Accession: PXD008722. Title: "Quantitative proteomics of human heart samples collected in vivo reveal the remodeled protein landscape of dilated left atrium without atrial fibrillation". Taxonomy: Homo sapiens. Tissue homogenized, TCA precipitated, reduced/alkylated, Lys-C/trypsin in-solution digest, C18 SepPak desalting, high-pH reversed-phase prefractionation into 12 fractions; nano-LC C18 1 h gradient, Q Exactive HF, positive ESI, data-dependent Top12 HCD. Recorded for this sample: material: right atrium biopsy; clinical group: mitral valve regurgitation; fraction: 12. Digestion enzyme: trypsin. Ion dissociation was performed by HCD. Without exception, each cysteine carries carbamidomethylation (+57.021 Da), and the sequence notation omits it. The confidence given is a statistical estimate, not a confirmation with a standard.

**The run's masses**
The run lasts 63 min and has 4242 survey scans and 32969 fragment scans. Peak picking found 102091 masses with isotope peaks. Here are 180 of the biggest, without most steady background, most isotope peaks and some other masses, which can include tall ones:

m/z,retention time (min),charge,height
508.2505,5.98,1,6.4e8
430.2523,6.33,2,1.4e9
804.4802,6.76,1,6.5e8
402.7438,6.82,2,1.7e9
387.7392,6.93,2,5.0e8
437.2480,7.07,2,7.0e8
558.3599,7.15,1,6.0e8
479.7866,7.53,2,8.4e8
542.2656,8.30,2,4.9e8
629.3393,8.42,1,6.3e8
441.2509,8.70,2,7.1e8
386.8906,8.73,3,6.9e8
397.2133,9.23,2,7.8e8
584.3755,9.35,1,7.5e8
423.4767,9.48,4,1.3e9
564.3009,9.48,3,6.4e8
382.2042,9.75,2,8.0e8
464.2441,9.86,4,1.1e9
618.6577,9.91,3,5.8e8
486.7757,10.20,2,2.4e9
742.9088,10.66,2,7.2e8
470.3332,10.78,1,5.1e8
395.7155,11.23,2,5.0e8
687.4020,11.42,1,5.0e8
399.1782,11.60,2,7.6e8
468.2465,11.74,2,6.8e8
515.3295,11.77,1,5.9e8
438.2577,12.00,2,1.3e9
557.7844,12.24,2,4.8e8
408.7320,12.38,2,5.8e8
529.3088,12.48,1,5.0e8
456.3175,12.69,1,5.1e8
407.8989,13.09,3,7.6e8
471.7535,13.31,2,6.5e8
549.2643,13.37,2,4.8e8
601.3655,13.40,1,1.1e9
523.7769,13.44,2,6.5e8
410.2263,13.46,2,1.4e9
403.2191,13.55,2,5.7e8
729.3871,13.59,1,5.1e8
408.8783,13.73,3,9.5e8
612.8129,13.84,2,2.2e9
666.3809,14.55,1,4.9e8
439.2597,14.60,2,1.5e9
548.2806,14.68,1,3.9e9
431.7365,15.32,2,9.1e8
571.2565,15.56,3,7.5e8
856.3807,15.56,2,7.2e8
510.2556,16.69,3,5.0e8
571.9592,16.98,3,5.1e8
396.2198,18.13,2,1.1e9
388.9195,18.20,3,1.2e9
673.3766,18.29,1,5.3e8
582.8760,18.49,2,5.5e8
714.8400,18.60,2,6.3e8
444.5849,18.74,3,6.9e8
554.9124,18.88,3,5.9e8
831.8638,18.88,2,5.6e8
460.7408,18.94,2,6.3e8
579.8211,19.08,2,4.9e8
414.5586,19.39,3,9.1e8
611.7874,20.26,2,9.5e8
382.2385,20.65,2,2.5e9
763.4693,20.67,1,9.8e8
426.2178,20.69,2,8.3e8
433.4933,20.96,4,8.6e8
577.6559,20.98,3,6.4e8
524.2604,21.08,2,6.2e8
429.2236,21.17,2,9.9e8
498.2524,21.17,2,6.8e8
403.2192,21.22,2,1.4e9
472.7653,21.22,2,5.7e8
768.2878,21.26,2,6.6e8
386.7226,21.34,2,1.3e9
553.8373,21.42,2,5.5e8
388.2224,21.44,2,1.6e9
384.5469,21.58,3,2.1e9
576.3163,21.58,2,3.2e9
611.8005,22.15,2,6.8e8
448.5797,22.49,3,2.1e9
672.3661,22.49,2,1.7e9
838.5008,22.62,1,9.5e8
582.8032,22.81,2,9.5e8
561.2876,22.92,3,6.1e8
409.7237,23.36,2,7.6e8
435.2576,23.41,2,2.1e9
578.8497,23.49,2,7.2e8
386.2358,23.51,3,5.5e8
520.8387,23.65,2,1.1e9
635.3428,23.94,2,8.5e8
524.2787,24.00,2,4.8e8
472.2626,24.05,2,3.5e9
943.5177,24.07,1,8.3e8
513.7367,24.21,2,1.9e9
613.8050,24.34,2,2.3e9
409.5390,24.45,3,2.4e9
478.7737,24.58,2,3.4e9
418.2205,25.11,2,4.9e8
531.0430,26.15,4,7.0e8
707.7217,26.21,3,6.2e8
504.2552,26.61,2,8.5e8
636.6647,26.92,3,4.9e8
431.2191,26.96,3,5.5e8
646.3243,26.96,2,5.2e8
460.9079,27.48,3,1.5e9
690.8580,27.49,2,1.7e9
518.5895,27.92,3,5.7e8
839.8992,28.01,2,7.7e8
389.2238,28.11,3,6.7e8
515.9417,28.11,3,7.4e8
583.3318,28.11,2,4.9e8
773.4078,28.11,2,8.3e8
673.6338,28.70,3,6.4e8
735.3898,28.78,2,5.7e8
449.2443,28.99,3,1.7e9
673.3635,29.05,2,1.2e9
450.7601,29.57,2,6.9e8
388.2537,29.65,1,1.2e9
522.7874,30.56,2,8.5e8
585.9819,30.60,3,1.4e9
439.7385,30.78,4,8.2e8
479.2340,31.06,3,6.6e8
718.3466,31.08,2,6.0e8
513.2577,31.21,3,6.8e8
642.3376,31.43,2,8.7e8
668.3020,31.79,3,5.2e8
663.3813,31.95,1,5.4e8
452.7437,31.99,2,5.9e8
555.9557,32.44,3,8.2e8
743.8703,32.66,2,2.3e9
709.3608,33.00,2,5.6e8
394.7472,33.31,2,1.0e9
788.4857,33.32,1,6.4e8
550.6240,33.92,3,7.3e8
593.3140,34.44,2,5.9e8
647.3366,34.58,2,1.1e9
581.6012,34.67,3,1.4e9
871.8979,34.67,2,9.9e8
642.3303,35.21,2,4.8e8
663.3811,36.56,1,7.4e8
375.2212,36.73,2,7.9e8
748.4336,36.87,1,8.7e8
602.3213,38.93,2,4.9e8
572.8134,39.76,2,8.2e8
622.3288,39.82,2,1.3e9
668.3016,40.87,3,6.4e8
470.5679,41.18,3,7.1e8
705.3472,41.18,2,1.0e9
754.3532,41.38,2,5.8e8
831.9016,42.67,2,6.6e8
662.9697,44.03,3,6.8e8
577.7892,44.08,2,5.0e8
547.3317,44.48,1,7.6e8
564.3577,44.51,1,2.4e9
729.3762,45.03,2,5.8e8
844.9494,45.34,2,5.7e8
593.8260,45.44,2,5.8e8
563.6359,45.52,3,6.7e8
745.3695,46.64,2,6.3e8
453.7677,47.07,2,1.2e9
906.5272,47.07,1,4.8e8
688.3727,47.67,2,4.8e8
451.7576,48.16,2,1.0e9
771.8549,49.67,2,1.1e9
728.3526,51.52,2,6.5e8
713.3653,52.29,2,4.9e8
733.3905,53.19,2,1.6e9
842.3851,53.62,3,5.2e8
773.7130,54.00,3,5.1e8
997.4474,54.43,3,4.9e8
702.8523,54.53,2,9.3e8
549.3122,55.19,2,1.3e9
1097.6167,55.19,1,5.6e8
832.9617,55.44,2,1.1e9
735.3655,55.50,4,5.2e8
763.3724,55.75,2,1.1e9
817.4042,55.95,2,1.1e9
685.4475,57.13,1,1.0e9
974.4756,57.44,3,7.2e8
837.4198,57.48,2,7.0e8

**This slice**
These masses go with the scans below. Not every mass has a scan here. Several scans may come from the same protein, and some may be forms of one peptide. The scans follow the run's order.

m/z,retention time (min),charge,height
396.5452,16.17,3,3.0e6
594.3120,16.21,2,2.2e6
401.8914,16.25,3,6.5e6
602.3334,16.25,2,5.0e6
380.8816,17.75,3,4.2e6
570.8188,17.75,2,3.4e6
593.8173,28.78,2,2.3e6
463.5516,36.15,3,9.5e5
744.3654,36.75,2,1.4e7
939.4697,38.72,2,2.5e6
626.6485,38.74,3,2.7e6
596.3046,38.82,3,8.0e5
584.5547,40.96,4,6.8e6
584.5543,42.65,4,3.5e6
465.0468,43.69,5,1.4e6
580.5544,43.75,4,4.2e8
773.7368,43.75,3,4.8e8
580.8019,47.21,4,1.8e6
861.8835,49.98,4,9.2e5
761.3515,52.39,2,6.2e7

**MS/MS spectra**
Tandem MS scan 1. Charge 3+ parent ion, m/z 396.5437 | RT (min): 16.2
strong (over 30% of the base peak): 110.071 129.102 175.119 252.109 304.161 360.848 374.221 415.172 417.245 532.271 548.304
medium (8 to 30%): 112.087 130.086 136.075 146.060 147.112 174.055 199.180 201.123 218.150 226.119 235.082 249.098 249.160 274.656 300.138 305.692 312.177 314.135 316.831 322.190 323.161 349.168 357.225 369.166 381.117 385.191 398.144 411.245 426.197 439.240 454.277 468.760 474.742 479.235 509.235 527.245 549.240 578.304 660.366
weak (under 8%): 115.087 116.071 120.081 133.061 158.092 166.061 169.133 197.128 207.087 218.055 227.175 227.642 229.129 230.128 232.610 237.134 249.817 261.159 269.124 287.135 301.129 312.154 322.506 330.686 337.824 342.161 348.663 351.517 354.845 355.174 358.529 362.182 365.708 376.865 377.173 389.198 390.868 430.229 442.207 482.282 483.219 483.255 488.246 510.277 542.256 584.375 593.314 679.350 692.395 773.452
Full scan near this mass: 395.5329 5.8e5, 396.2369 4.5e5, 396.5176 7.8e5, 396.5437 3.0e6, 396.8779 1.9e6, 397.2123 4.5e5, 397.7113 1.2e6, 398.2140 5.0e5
Proposed sequence: NHYLKDIER (very high)
From: Long-chain-fatty-acid--CoA ligase 4 (ACSL4, O60488)
Peak identities: immonium H = 110.071; immonium R-NH3 = 112.087; immonium Y = 136.075; y1-NH3 = 158.092; y1 = 175.119; b2-NH3 = 235.082; b2 = 252.109; y2-NH3 = 287.135; y2 = 304.161; y5++ = 330.686; y8+++ = 358.529; parent-NH3+++ = 390.868; b3-NH3 = 398.144; b3 = 415.172; y3 = 417.245; y7++ = 468.760; y4 = 532.271; y5 = 660.366; y6 = 773.452

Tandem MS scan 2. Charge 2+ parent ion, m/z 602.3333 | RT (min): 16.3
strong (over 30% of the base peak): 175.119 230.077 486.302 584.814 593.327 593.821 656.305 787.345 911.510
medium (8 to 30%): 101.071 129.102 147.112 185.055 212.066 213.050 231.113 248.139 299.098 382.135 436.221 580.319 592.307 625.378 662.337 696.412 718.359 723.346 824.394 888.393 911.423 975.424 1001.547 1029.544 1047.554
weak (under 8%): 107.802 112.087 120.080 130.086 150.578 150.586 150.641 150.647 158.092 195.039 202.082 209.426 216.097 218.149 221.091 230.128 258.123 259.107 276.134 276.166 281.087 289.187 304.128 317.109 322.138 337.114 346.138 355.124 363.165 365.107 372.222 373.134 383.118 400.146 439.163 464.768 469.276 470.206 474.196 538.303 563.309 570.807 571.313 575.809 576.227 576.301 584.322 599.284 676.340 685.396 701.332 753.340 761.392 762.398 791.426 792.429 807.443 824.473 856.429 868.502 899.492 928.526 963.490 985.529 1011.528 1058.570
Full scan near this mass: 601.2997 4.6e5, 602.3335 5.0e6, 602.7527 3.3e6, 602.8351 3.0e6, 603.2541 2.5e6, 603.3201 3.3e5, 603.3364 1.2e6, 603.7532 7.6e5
Proposed sequence: QFSQARPLTR (very high)
From: Pleckstrin homology-like domain family B member 1 (PHLDB1, Q86UU1)
Peak identities: a1 = 101.071; immonium R-NH3 = 112.087; immonium F = 120.080; y1-NH3 = 158.092; y1 = 175.119; internal SQ = 216.097; a2 = 248.139; b2-H2O = 258.123; b2-NH3 = 259.107; b2 = 276.134; y2 = 276.166; b3-NH3 = 346.138; b3 = 363.165; y3-NH3 = 372.222; y8++ = 464.768; y4-NH3 = 469.276; b4-NH3 = 474.196; y4 = 486.302; y9++ = 538.303; parent-H2O++ = 593.327; parent-NH3++ = 593.821; y5-NH3 = 625.378; y6-NH3 = 696.412; b6-NH3 = 701.332; b6 = 718.359; y7-NH3 = 824.473; y8-NH3 = 911.510; y8 = 928.526; a9 = 1001.547; b9-H2O = 1011.528; b9 = 1029.544; y9-NH3 = 1058.570
Likely interfering peptide: DNSTMGYM(ox)AAK, 2+, precursor 602.75. Ions: y1 = 147.112; y2 = 218.149; b2 = 230.077; y3 = 289.187; b3 = 317.109; y4 = 436.221; y5 = 599.284; y6 = 656.305; y7 = 787.345; y8 = 888.393; y9 = 975.424

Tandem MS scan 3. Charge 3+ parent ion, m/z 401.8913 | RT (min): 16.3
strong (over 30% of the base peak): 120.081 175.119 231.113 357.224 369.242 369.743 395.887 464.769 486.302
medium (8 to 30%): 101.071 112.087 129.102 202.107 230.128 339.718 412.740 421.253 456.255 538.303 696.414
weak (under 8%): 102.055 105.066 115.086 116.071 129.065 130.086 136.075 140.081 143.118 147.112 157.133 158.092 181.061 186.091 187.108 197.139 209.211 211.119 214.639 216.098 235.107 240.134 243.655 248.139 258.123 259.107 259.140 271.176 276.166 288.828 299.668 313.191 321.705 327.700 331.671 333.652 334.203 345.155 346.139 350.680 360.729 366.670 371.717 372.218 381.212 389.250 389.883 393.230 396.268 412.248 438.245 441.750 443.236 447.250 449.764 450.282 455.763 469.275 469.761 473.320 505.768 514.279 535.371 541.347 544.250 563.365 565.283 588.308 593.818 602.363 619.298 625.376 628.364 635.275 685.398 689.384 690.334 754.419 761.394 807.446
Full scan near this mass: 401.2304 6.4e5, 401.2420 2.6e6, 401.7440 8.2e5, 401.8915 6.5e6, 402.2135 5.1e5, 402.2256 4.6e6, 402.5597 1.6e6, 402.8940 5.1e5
Same neutral mass as scan 2, at another charge and at about the same time. Shared peaks include scan 2's y1, y2, y4, y8++ and y9++.
Proposed sequence: QFSQARPLTR (very high)
From: Pleckstrin homology-like domain family B member 1 (PHLDB1, Q86UU1)
Peak identities: a1 = 101.071; immonium R-NH3 = 112.087; immonium F = 120.081; y1-NH3 = 158.092; y1 = 175.119; internal SQ = 216.098; internal FS = 235.107; y4++ = 243.655; a2 = 248.139; b2-H2O = 258.123; b2-NH3 = 259.107; y2-NH3 = 259.140; y2 = 276.166; y5-NH3++ = 313.191; y5++ = 321.705; b3-H2O = 345.155; b3-NH3 = 346.139; b6-H2O++ = 350.680; y6++ = 357.224; y3 = 389.250; parent-H2O+++ = 395.887; y7-H2O++ = 412.248; y7-NH3++ = 412.740; y7++ = 421.253; internal SQAR = 443.236; y8-H2O++ = 455.763; y8-NH3++ = 456.255; y8++ = 464.769; y4-NH3 = 469.275; y4 = 486.302; y9++ = 538.303; b5-H2O = 544.250; y5-NH3 = 625.376; y6-NH3 = 696.414

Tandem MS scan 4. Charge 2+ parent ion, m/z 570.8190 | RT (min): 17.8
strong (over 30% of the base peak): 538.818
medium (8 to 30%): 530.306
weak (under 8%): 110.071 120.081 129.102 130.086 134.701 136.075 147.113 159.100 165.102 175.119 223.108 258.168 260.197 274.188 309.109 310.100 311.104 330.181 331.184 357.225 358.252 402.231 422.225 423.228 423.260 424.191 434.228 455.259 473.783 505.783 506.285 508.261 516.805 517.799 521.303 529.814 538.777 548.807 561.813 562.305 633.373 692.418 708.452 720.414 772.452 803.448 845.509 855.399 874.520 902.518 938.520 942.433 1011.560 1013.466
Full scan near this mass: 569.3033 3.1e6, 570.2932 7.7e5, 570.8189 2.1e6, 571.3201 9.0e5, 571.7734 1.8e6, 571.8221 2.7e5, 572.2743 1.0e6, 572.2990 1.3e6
Proposed sequence: (ac)-ATHRLVM(ox)VR (high)
From: Phosphoglycerate mutase 2 (PGAM2, P15259)
Peak identities: immonium H = 110.071; y1 = 175.119; y2 = 274.188; y3-CH4SO = 357.225; b7++ = 434.228; y7-NH3++ = 455.259; y8-NH3++ = 505.783; b4 = 508.261; parent-CH4SO++ = 538.818; parent-H2O++ = 561.813; parent-NH3++ = 562.305; y5 = 633.373; a6 = 692.418; b6 = 720.414; y6-NH3 = 772.452; b7-CH4SO = 803.448; b8-CH4SO = 902.518

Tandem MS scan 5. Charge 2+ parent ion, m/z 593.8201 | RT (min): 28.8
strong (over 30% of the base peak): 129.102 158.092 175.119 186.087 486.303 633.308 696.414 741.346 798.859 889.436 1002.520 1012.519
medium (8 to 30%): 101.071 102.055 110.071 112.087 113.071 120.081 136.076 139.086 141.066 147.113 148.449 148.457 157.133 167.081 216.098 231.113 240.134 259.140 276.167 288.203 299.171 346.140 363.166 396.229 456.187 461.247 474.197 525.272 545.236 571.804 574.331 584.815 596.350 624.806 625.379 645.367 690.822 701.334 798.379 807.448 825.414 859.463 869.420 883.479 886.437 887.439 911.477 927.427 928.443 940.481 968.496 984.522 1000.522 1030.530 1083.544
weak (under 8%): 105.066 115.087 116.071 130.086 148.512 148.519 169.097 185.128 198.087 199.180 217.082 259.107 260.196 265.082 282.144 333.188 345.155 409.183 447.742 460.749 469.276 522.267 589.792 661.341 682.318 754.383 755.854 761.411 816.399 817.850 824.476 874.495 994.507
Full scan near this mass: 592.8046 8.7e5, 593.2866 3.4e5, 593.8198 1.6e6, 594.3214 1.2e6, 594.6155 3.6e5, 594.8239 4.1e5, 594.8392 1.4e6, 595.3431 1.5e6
Compared with scan 2, this peptide measures about 17.03 Da lighter. The peaks in common include that scan's y1, y2 and y4. Moved by the same mass: scan 2's b2 to 259.107, b3 to 346.140, b6 to 701.334, b9 to 1012.519.
Proposed sequence: (pyro)-QFSQARPLTR (very high)
From: Pleckstrin homology-like domain family B member 1 (PHLDB1, Q86UU1)
Peak identities: immonium Q = 101.071; immonium R-NH3 = 112.087; immonium F = 120.081; y1-NH3 = 158.092; y1 = 175.119; a2 = 231.113; b2 = 259.107; y2-NH3 = 259.140; y2 = 276.167; internal FSQ-H2O = 345.155; b3 = 346.140; internal FSQ = 363.166; b4-H2O = 456.187; y4-NH3 = 469.276; b4 = 474.197; y4 = 486.303; b5 = 545.236; parent-H2O++ = 584.815; y5-NH3 = 625.379; y6-NH3 = 696.414; b6 = 701.334; b7 = 798.379; y7-NH3 = 824.476; a8 = 883.479; b8 = 911.477; a9 = 984.522; b9-H2O = 994.507; b9 = 1012.519

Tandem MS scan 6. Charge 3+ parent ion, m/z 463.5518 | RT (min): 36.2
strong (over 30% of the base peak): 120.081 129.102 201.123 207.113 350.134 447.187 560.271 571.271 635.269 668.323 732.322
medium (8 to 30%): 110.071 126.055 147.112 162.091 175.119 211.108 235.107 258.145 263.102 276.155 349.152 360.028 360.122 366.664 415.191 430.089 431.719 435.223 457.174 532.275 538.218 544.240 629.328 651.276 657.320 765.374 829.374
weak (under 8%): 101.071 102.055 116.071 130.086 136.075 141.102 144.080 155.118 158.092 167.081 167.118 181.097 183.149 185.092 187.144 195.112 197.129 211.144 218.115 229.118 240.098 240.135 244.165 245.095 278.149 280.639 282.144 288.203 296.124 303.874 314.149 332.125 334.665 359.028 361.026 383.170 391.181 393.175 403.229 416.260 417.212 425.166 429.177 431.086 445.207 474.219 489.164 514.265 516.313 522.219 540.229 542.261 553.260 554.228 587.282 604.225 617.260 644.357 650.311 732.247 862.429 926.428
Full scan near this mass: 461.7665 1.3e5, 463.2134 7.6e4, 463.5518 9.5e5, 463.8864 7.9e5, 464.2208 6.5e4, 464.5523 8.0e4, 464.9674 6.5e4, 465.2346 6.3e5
Proposed sequence: SFDIPPPPM(ox)DEK (very high)
From: Phosphoglycerate mutase 2 (PGAM2, P15259)
Peak identities: immonium E = 102.055; immonium F = 120.081; y1-H2O = 129.102; y1-NH3 = 130.086; y1 = 147.112; internal PP-CO = 167.118; internal IP-CO = 183.149; internal PP = 195.112; internal DI-CO = 201.123; a2 = 207.113; internal IP = 211.144; internal DI = 229.118; b2 = 235.107; internal PM(ox) = 245.095; y2-H2O = 258.145; internal FD = 263.102; y2 = 276.155; b3-H2O = 332.125; y6-CH4SO++ = 334.665; b3 = 350.134; internal PM(ox)D = 360.122; y6++ = 366.664; y3 = 391.181; y7++ = 415.191; b4-H2O = 445.207; internal PPM(ox)D = 457.174; y4-CH4SO = 474.219; internal PM(ox)DE = 489.164; a5 = 532.275; y4 = 538.218; b5-H2O = 542.261; internal PPPM(ox)D = 554.228; b5 = 560.271; y5-CH4SO = 571.271; y5-H2O = 617.260; a6 = 629.328; y5 = 635.269; internal PPPPM(ox)D = 651.276; b6 = 657.320; y6-CH4SO = 668.323; y6 = 732.322; y7-CH4SO = 765.374; y7 = 829.374; y8-CH4SO = 862.429; y8 = 926.428

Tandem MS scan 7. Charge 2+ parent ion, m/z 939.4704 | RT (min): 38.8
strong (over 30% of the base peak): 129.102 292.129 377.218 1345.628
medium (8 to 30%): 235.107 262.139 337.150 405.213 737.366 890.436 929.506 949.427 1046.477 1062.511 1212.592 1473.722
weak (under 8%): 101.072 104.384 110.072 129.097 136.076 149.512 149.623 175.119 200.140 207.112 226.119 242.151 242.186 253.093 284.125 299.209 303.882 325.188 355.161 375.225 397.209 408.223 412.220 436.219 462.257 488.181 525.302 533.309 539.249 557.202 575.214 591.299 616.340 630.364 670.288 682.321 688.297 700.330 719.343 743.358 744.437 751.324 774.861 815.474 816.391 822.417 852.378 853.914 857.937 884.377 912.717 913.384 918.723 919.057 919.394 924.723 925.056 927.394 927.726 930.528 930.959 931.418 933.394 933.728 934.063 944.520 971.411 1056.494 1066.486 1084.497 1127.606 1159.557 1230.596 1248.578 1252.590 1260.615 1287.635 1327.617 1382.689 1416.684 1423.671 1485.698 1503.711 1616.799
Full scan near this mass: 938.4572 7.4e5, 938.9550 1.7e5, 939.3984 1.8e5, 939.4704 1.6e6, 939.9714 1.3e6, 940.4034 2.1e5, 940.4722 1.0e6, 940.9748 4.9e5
Proposed sequence: YAGLKPGELPTCESLKD (very high)
From: Phosphoglycerate mutase 2 (PGAM2, P15259)
Peak identities: immonium Y = 136.076; a2 = 207.112; b2 = 235.107; internal AGL = 242.151; internal LK = 242.186; y2 = 262.139; internal PGE = 284.125; b3 = 292.129; internal GLK = 299.209; y3 = 375.225; a4 = 377.218; internal PGEL = 397.209; b4 = 405.213; internal KPGE = 412.220; y4 = 462.257; internal PTCE = 488.181; b5 = 533.309; internal PTCES = 575.214; y5 = 591.299; b6 = 630.364; internal PTCESL = 688.297; b13-NH3++ = 700.330; y13++ = 737.366; b14-H2O++ = 743.358; y6 = 751.324; y15++ = 822.417; y7 = 852.378; y16++ = 857.937; b9 = 929.506; parent-NH3++ = 930.959; y8-H2O = 931.418; y8 = 949.427; y9 = 1062.511; b11 = 1127.606; y11 = 1248.578; b12 = 1287.635; y12-H2O = 1327.617; y12 = 1345.628; b13 = 1416.684; y13 = 1473.722; b14-H2O = 1485.698; b14 = 1503.711; b15 = 1616.799

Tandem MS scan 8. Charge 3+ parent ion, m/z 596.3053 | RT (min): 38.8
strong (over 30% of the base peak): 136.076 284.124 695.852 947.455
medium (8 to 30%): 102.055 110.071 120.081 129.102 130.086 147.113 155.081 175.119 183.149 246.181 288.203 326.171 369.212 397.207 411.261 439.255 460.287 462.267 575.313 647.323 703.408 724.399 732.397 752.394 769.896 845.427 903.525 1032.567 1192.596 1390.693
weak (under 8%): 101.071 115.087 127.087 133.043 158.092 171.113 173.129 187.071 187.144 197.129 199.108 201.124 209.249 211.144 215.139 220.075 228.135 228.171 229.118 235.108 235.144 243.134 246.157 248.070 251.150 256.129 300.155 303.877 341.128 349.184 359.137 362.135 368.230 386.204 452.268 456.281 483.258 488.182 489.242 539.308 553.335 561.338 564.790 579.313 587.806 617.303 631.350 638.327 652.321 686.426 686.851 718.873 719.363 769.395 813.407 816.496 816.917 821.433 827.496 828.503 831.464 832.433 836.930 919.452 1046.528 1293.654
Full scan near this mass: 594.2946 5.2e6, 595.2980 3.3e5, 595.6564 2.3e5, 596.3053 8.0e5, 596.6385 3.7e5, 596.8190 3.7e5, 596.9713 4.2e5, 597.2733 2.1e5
Proposed sequence: PGELPTCESLKDTIAR (very high)
From: Phosphoglycerate mutase 2 (PGAM2, P15259)
Peak identities: immonium E = 102.055; a2 = 127.087; immonium C(cam) = 133.043; b2 = 155.081; y1-NH3 = 158.092; internal PT-CO = 171.113; internal SL-CO = 173.129; y1 = 175.119; internal LP-CO = 183.149; internal GE = 187.071; internal TI-CO = 187.144; internal TI-H2O = 197.129; internal PT = 199.108; internal SL = 201.124; internal LP = 211.144; internal TI = 215.139; internal EL = 243.134; y2 = 246.157; a3 = 256.129; b3 = 284.124; internal GEL = 300.155; internal PTC-H2O = 341.128; internal PTC = 359.137; a4 = 369.212; b4 = 397.207; y8++ = 452.268; y4 = 460.287; internal PTCE = 488.182; y5 = 575.313; y11-H2O++ = 638.327; y11++ = 647.323; y12-H2O++ = 686.851; y12++ = 695.852; y6 = 703.408; y13++ = 752.394; y7 = 816.496; y14++ = 816.917; y15++ = 845.427; y8 = 903.525; y9 = 1032.567; y10 = 1192.596; y11 = 1293.654; y12 = 1390.693

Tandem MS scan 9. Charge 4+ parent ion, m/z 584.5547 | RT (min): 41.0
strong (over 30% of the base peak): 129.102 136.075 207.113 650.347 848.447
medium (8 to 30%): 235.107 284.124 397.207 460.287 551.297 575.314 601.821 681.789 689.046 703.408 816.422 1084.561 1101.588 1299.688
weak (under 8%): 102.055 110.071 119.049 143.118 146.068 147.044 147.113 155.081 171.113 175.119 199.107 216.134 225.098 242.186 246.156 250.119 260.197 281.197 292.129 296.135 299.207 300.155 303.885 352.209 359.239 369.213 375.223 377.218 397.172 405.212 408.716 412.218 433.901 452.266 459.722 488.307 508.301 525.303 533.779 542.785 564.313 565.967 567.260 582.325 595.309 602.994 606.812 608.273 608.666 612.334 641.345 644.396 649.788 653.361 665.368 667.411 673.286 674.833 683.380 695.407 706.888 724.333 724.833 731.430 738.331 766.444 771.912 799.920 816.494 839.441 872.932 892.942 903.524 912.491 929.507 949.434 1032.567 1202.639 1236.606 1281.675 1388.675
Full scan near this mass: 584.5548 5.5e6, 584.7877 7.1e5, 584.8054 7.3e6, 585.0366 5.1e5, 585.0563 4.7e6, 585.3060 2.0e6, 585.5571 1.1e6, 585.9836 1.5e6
Relative to scan 7, this peptide measures about 457.26 Da heavier. Shared peaks include scan 7's b2, b3, b4 and b9.
Proposed sequence: YAGLKPGELP(ox)TCESLKDTIAR (moderate)
From: Phosphoglycerate mutase 2 (PGAM2, P15259), if the peptide is right
Peak identities: immonium E = 102.055; immonium Y = 136.075; y1 = 175.119; a2 = 207.113; b2 = 235.107; y2 = 246.156; internal PGE = 284.124; b3 = 292.129; internal GLK = 299.207; internal GEL = 300.155; y6++ = 352.209; y3 = 359.239; a4 = 377.218; internal PGEL = 397.207; b4 = 405.212; b8++ = 408.716; internal KPGE = 412.218; y8++ = 452.266; y4 = 460.287; y5 = 575.314; y6 = 703.408; b8 = 816.422; y7 = 816.494; y16-H2O++ = 892.942; y8 = 903.524; b9 = 929.507; y9 = 1032.567; y12-H2O = 1388.675

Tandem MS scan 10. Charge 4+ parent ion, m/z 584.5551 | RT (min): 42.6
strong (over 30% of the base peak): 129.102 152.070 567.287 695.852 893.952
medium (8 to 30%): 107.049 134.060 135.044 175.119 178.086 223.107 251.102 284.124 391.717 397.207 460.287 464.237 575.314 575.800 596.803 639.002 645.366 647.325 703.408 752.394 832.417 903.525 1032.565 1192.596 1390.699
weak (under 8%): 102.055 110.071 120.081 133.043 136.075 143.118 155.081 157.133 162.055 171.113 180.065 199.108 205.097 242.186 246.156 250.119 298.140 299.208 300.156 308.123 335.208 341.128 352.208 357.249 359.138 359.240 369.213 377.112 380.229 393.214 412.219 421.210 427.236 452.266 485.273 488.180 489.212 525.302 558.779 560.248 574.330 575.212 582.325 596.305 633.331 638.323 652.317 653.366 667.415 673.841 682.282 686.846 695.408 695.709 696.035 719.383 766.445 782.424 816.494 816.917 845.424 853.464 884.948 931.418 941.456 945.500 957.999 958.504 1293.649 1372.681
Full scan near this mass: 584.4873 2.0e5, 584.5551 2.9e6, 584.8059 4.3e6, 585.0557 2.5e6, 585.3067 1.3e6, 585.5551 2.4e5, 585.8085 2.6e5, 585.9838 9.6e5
Proposed sequence: no reliable match

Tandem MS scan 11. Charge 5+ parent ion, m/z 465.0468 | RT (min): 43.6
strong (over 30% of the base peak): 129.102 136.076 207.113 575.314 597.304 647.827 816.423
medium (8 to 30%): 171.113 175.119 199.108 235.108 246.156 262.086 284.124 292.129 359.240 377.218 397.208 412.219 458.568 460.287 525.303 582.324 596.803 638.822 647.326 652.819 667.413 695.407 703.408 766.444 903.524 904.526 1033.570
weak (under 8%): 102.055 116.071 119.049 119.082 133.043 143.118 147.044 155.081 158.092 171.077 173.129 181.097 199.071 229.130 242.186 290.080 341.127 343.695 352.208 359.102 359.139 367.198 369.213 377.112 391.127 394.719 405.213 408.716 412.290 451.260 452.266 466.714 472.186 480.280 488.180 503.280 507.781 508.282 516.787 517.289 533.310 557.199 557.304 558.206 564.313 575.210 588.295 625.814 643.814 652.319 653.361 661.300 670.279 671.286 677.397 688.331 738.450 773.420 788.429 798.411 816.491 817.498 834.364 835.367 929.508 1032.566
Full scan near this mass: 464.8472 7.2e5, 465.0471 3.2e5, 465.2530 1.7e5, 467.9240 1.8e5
Proposed sequence: YAGLKPGELPTCESLKDTIAR via the M+2 peak (very high)
From: Phosphoglycerate mutase 2 (PGAM2, P15259)
Peak identities: immonium E = 102.055; immonium C(cam) = 133.043; immonium Y = 136.076; internal GL-CO = 143.118; internal PG = 155.081; y1-NH3 = 158.092; internal GL = 171.113; y1 = 175.119; internal PT-H2O = 181.097; internal PT = 199.108; a2 = 207.113; y2-NH3 = 229.130; b2 = 235.108; internal LK = 242.186; y2 = 246.156; internal TC = 262.086; internal PGE = 284.124; internal CE = 290.080; b3 = 292.129; internal PTC-H2O = 341.127; y6-NH3++ = 343.695; y6++ = 352.208; internal CES-H2O = 359.102; internal PTC = 359.139; y3 = 359.240; internal CES = 377.112; a4 = 377.218; internal TCE = 391.127; internal PGEL = 397.208; b4 = 405.213; b8++ = 408.716; internal KPGE = 412.219; y8++ = 452.266; y4 = 460.287; internal PTCE = 488.180; y9-H2O++ = 507.781; y9-H2O++ isotope = 508.282; y9++ = 516.787; y9++ isotope = 517.289; b5 = 533.310; y5-H2O = 557.304; b11++ = 564.313; internal PTCES = 575.210; y5 = 575.314; y10-NH3++ = 588.295; y10++ = 596.803; y10++ isotope = 597.304; y11++ = 647.326; y11++ isotope = 647.827; y6 = 703.408; a8 = 788.429; b8-H2O = 798.411; b8 = 816.423; y7 = 816.491; y7 isotope = 817.498; y8 = 903.524; y8 isotope = 904.526; b9 = 929.508; y9 = 1032.566; y9 isotope = 1033.570

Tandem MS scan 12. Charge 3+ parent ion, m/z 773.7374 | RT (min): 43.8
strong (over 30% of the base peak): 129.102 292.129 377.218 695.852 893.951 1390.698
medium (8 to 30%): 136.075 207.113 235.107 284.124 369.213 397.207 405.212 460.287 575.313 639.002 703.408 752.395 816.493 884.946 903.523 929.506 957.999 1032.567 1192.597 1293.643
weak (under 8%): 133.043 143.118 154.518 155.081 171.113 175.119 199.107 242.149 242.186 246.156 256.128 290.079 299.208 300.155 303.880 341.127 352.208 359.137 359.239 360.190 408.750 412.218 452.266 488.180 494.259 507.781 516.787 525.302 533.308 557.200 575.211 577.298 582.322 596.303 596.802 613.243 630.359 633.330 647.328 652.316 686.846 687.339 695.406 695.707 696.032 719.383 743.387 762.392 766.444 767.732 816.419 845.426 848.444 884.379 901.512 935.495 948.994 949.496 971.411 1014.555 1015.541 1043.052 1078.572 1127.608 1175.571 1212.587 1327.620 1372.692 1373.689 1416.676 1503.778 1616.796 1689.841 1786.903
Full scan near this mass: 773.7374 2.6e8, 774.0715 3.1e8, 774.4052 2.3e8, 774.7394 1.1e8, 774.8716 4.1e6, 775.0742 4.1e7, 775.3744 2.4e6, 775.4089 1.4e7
Relative to scan 7, the neutral mass is about 441.26 Da heavier. Recurring here: that scan's b3, b4, b5, b6, b9, b11, b13 and b15. Shifted by that mass: scan 7's y2 to 703.408 (y6 here), y3 to 816.493 (y7 here), y4 to 903.523 (y8 here), y5 to 1032.567 (y9 here), y6 to 1192.597 (y10 here).
Proposed sequence: YAGLKPGELPTCESLKDTIAR (very high)
From: Phosphoglycerate mutase 2 (PGAM2, P15259)
Peak identities: immonium C(cam) = 133.043; immonium Y = 136.075; internal GL-CO = 143.118; internal PG = 155.081; internal GL = 171.113; y1 = 175.119; internal PT = 199.107; a2 = 207.113; b2 = 235.107; internal AGL = 242.149; internal LK = 242.186; y2 = 246.156; internal PGE = 284.124; internal CE = 290.079; b3 = 292.129; internal GLK = 299.208; internal GEL = 300.155; internal PTC-H2O = 341.127; y6++ = 352.208; internal PTC = 359.137; y3 = 359.239; a4 = 377.218; internal PGEL = 397.207; b4 = 405.212; y7++ = 408.750; internal KPGE = 412.218; y8++ = 452.266; y4 = 460.287; internal PTCE = 488.180; internal PGELP = 494.259; y9-H2O++ = 507.781; y9++ = 516.787; b5 = 533.308; internal PTCES = 575.211; y5 = 575.313; y10++ = 596.802; b6 = 630.359; y11++ = 647.328; y12-H2O++ = 686.846; y12-NH3++ = 687.339; y19+++ = 695.707; y12++ = 695.852; y6 = 703.408; y20+++ = 719.383; y13-H2O++ = 743.387; y13++ = 752.395; parent-H2O+++ = 767.732; b8 = 816.419; y7 = 816.493; y15++ = 845.426; y16-H2O++ = 884.946; y16++ = 893.951; a9 = 901.512; y8 = 903.523; b9 = 929.506; y17-H2O++ = 948.994; y17-H2O++ isotope = 949.496; y17++ = 957.999; y9-NH3 = 1015.541; y9 = 1032.567; y19++ = 1043.052; y20++ = 1078.572; b11 = 1127.608; y10-NH3 = 1175.571; y10 = 1192.597; y11 = 1293.643; y12-H2O = 1372.692; y12-H2O isotope = 1373.689; y12 = 1390.698; b13 = 1416.676; y13 = 1503.778; b15 = 1616.796; y15 = 1689.841; y16 = 1786.903

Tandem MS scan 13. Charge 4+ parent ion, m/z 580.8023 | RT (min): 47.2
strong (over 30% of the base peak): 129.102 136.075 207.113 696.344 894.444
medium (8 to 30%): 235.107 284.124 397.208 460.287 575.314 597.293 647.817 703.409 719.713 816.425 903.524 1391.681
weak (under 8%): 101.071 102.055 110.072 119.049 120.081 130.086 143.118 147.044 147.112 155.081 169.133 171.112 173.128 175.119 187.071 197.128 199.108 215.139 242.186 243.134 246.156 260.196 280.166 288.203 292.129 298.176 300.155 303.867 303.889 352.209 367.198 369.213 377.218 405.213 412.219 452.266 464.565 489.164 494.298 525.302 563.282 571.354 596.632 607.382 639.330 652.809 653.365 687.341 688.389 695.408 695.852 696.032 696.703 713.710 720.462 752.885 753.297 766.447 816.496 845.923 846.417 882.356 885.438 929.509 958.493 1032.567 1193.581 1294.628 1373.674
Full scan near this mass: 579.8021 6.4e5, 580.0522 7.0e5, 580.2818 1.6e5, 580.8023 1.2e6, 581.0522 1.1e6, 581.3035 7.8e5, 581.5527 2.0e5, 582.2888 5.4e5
Proposed sequence: unknown

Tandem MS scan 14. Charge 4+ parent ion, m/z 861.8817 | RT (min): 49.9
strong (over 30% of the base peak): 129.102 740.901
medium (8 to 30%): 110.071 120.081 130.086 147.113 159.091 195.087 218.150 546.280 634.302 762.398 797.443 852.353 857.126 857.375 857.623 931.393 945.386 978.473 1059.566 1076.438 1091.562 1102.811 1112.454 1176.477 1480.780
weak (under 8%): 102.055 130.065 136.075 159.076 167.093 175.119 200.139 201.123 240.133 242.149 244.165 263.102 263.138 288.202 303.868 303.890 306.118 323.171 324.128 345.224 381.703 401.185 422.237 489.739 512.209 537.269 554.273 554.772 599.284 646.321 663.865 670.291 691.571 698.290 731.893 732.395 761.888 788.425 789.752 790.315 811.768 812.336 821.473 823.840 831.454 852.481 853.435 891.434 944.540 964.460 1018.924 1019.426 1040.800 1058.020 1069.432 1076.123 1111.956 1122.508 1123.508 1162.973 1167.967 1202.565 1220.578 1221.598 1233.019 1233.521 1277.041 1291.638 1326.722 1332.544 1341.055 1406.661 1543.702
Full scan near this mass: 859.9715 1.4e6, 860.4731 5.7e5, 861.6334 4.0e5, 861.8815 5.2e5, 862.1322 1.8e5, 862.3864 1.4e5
Proposed sequence: HGESTWNQENRFCGWFDAELSEKGTEEAK via the M+2 peak (very high)
From: Phosphoglycerate mutase 2 (PGAM2, P15259)
Peak identities: immonium E = 102.055; immonium H = 110.071; immonium F = 120.081; y1-H2O = 129.102; y1-NH3 = 130.086; y1 = 147.113; internal GT = 159.076; immonium W = 159.091; a2 = 167.093; b2 = 195.087; y2-H2O = 200.139; y2-NH3 = 201.123; y2 = 218.150; internal FD = 263.102; b3-H2O = 306.118; b3 = 324.128; y7++ = 381.703; y9++ = 489.739; b5 = 512.209; y10++ = 546.280; y6 = 634.302; y12++ = 646.321; b11++ = 670.291; b6 = 698.290; y7 = 762.398; b7 = 812.336; b13++ = 823.840; b14++ = 852.353; parent-NH3++++ = 857.126; parent-NH3++++ isotope = 857.375; parent-NH3++++ 2nd isotope = 857.623; y8 = 891.434; b15++ = 945.386; y9 = 978.473; b16++ = 1018.924; b16++ isotope = 1019.426; b9 = 1069.432; b17++ = 1076.438; y10 = 1091.562; b18++ = 1111.956; b18++ isotope = 1112.454; b19-NH3++ = 1167.967; b19++ = 1176.477; b20++ = 1233.019; b20++ isotope = 1233.521; y12 = 1291.638; b22-NH3++ = 1332.544; b22++ = 1341.055; y13 = 1406.661

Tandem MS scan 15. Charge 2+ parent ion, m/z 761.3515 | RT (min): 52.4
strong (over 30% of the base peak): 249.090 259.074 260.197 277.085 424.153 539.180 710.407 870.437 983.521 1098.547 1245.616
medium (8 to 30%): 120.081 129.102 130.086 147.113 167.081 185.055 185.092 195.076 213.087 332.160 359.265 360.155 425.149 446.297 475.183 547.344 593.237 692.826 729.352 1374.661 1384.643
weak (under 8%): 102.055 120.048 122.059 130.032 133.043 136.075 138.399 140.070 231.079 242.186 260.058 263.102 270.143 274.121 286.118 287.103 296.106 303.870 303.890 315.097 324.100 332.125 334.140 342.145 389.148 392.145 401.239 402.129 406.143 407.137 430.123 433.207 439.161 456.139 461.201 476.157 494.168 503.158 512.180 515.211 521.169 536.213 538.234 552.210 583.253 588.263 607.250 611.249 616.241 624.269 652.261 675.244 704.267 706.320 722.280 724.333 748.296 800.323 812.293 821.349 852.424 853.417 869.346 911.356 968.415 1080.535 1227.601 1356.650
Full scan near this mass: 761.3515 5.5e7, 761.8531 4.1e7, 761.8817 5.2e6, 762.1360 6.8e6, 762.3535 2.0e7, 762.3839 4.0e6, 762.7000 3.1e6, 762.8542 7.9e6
Proposed sequence: M(ox)EFDICYTSVLK (very high)
From: Phosphoglycerate mutase 2 (PGAM2, P15259)
Peak identities: immonium E = 102.055; a1 = 120.048; immonium F = 120.081; y1-H2O = 129.102; y1-NH3 = 130.086; immonium C(cam) = 133.043; immonium Y = 136.075; y1 = 147.113; b2-CH4SO = 213.087; y2-H2O = 242.186; a2 = 249.090; b2-H2O = 259.074; y2 = 260.197; internal FD = 263.102; internal IC = 274.121; b2 = 277.085; internal CY-CO = 296.106; internal CY = 324.100; y3 = 359.265; b3-CH4SO = 360.155; internal DIC = 389.148; internal EFD = 392.145; internal TSVL = 401.239; b3-H2O = 406.143; internal CYT-H2O = 407.137; b3 = 424.153; internal CYT = 425.149; y4 = 446.297; b4-CH4SO = 475.183; internal CYTS = 512.180; b4-H2O = 521.169; internal FDIC = 536.213; internal ICYT = 538.234; b4 = 539.180; y5 = 547.344; internal DICY = 552.210; b5-CH4SO = 588.263; a5 = 624.269; b5 = 652.261; y6 = 710.407; parent-CH4SO++ = 729.352; b6-CH4SO = 748.296; b6 = 812.293; y7-H2O = 852.424; y7-NH3 = 853.417; y7 = 870.437; b7-CH4SO = 911.356; y8 = 983.521; y9-H2O = 1080.535; y9 = 1098.547; y10-H2O = 1227.601; y10 = 1245.616; y11-H2O = 1356.650; y11 = 1374.661

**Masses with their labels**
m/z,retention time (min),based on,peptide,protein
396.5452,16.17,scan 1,NHYLKDIER,ACSL4
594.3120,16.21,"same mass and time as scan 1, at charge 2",NHYLKDIER,ACSL4
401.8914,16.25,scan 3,QFSQARPLTR,PHLDB1
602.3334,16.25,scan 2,QFSQARPLTR,PHLDB1
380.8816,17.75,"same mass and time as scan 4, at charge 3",(ac)-ATHRLVM(ox)VR,PGAM2
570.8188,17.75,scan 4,(ac)-ATHRLVM(ox)VR,PGAM2
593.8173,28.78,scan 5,(pyro)-QFSQARPLTR,PHLDB1
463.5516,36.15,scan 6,SFDIPPPPM(ox)DEK,PGAM2
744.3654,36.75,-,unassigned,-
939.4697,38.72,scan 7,YAGLKPGELPTCESLKD,PGAM2
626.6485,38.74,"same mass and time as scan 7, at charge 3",YAGLKPGELPTCESLKD,PGAM2
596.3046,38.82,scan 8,PGELPTCESLKDTIAR,PGAM2
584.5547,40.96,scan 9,YAGLKPGELP(ox)TCESLKDTIAR (uncertain),"PGAM2, if the peptide is right"
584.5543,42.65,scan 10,unassigned,-
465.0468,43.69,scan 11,YAGLKPGELPTCESLKDTIAR via the M+2 peak,PGAM2
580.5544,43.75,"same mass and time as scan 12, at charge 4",YAGLKPGELPTCESLKDTIAR,PGAM2
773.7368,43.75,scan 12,YAGLKPGELPTCESLKDTIAR,PGAM2
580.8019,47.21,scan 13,unassigned,-
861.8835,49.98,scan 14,HGESTWNQENRFCGWFDAELSEKGTEEAK via the M+2 peak,PGAM2
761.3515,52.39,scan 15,M(ox)EFDICYTSVLK,PGAM2

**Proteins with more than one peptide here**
- Scans 4, 6, 7, 8, 11, 12, 14 and 15: 7 peptides of Phosphoglycerate mutase 2 (PGAM2, P15259). These scans cover residues 2-39, 50-61, 118-129 and 142-162 of its 253 residues. Scan 9 may belong here too.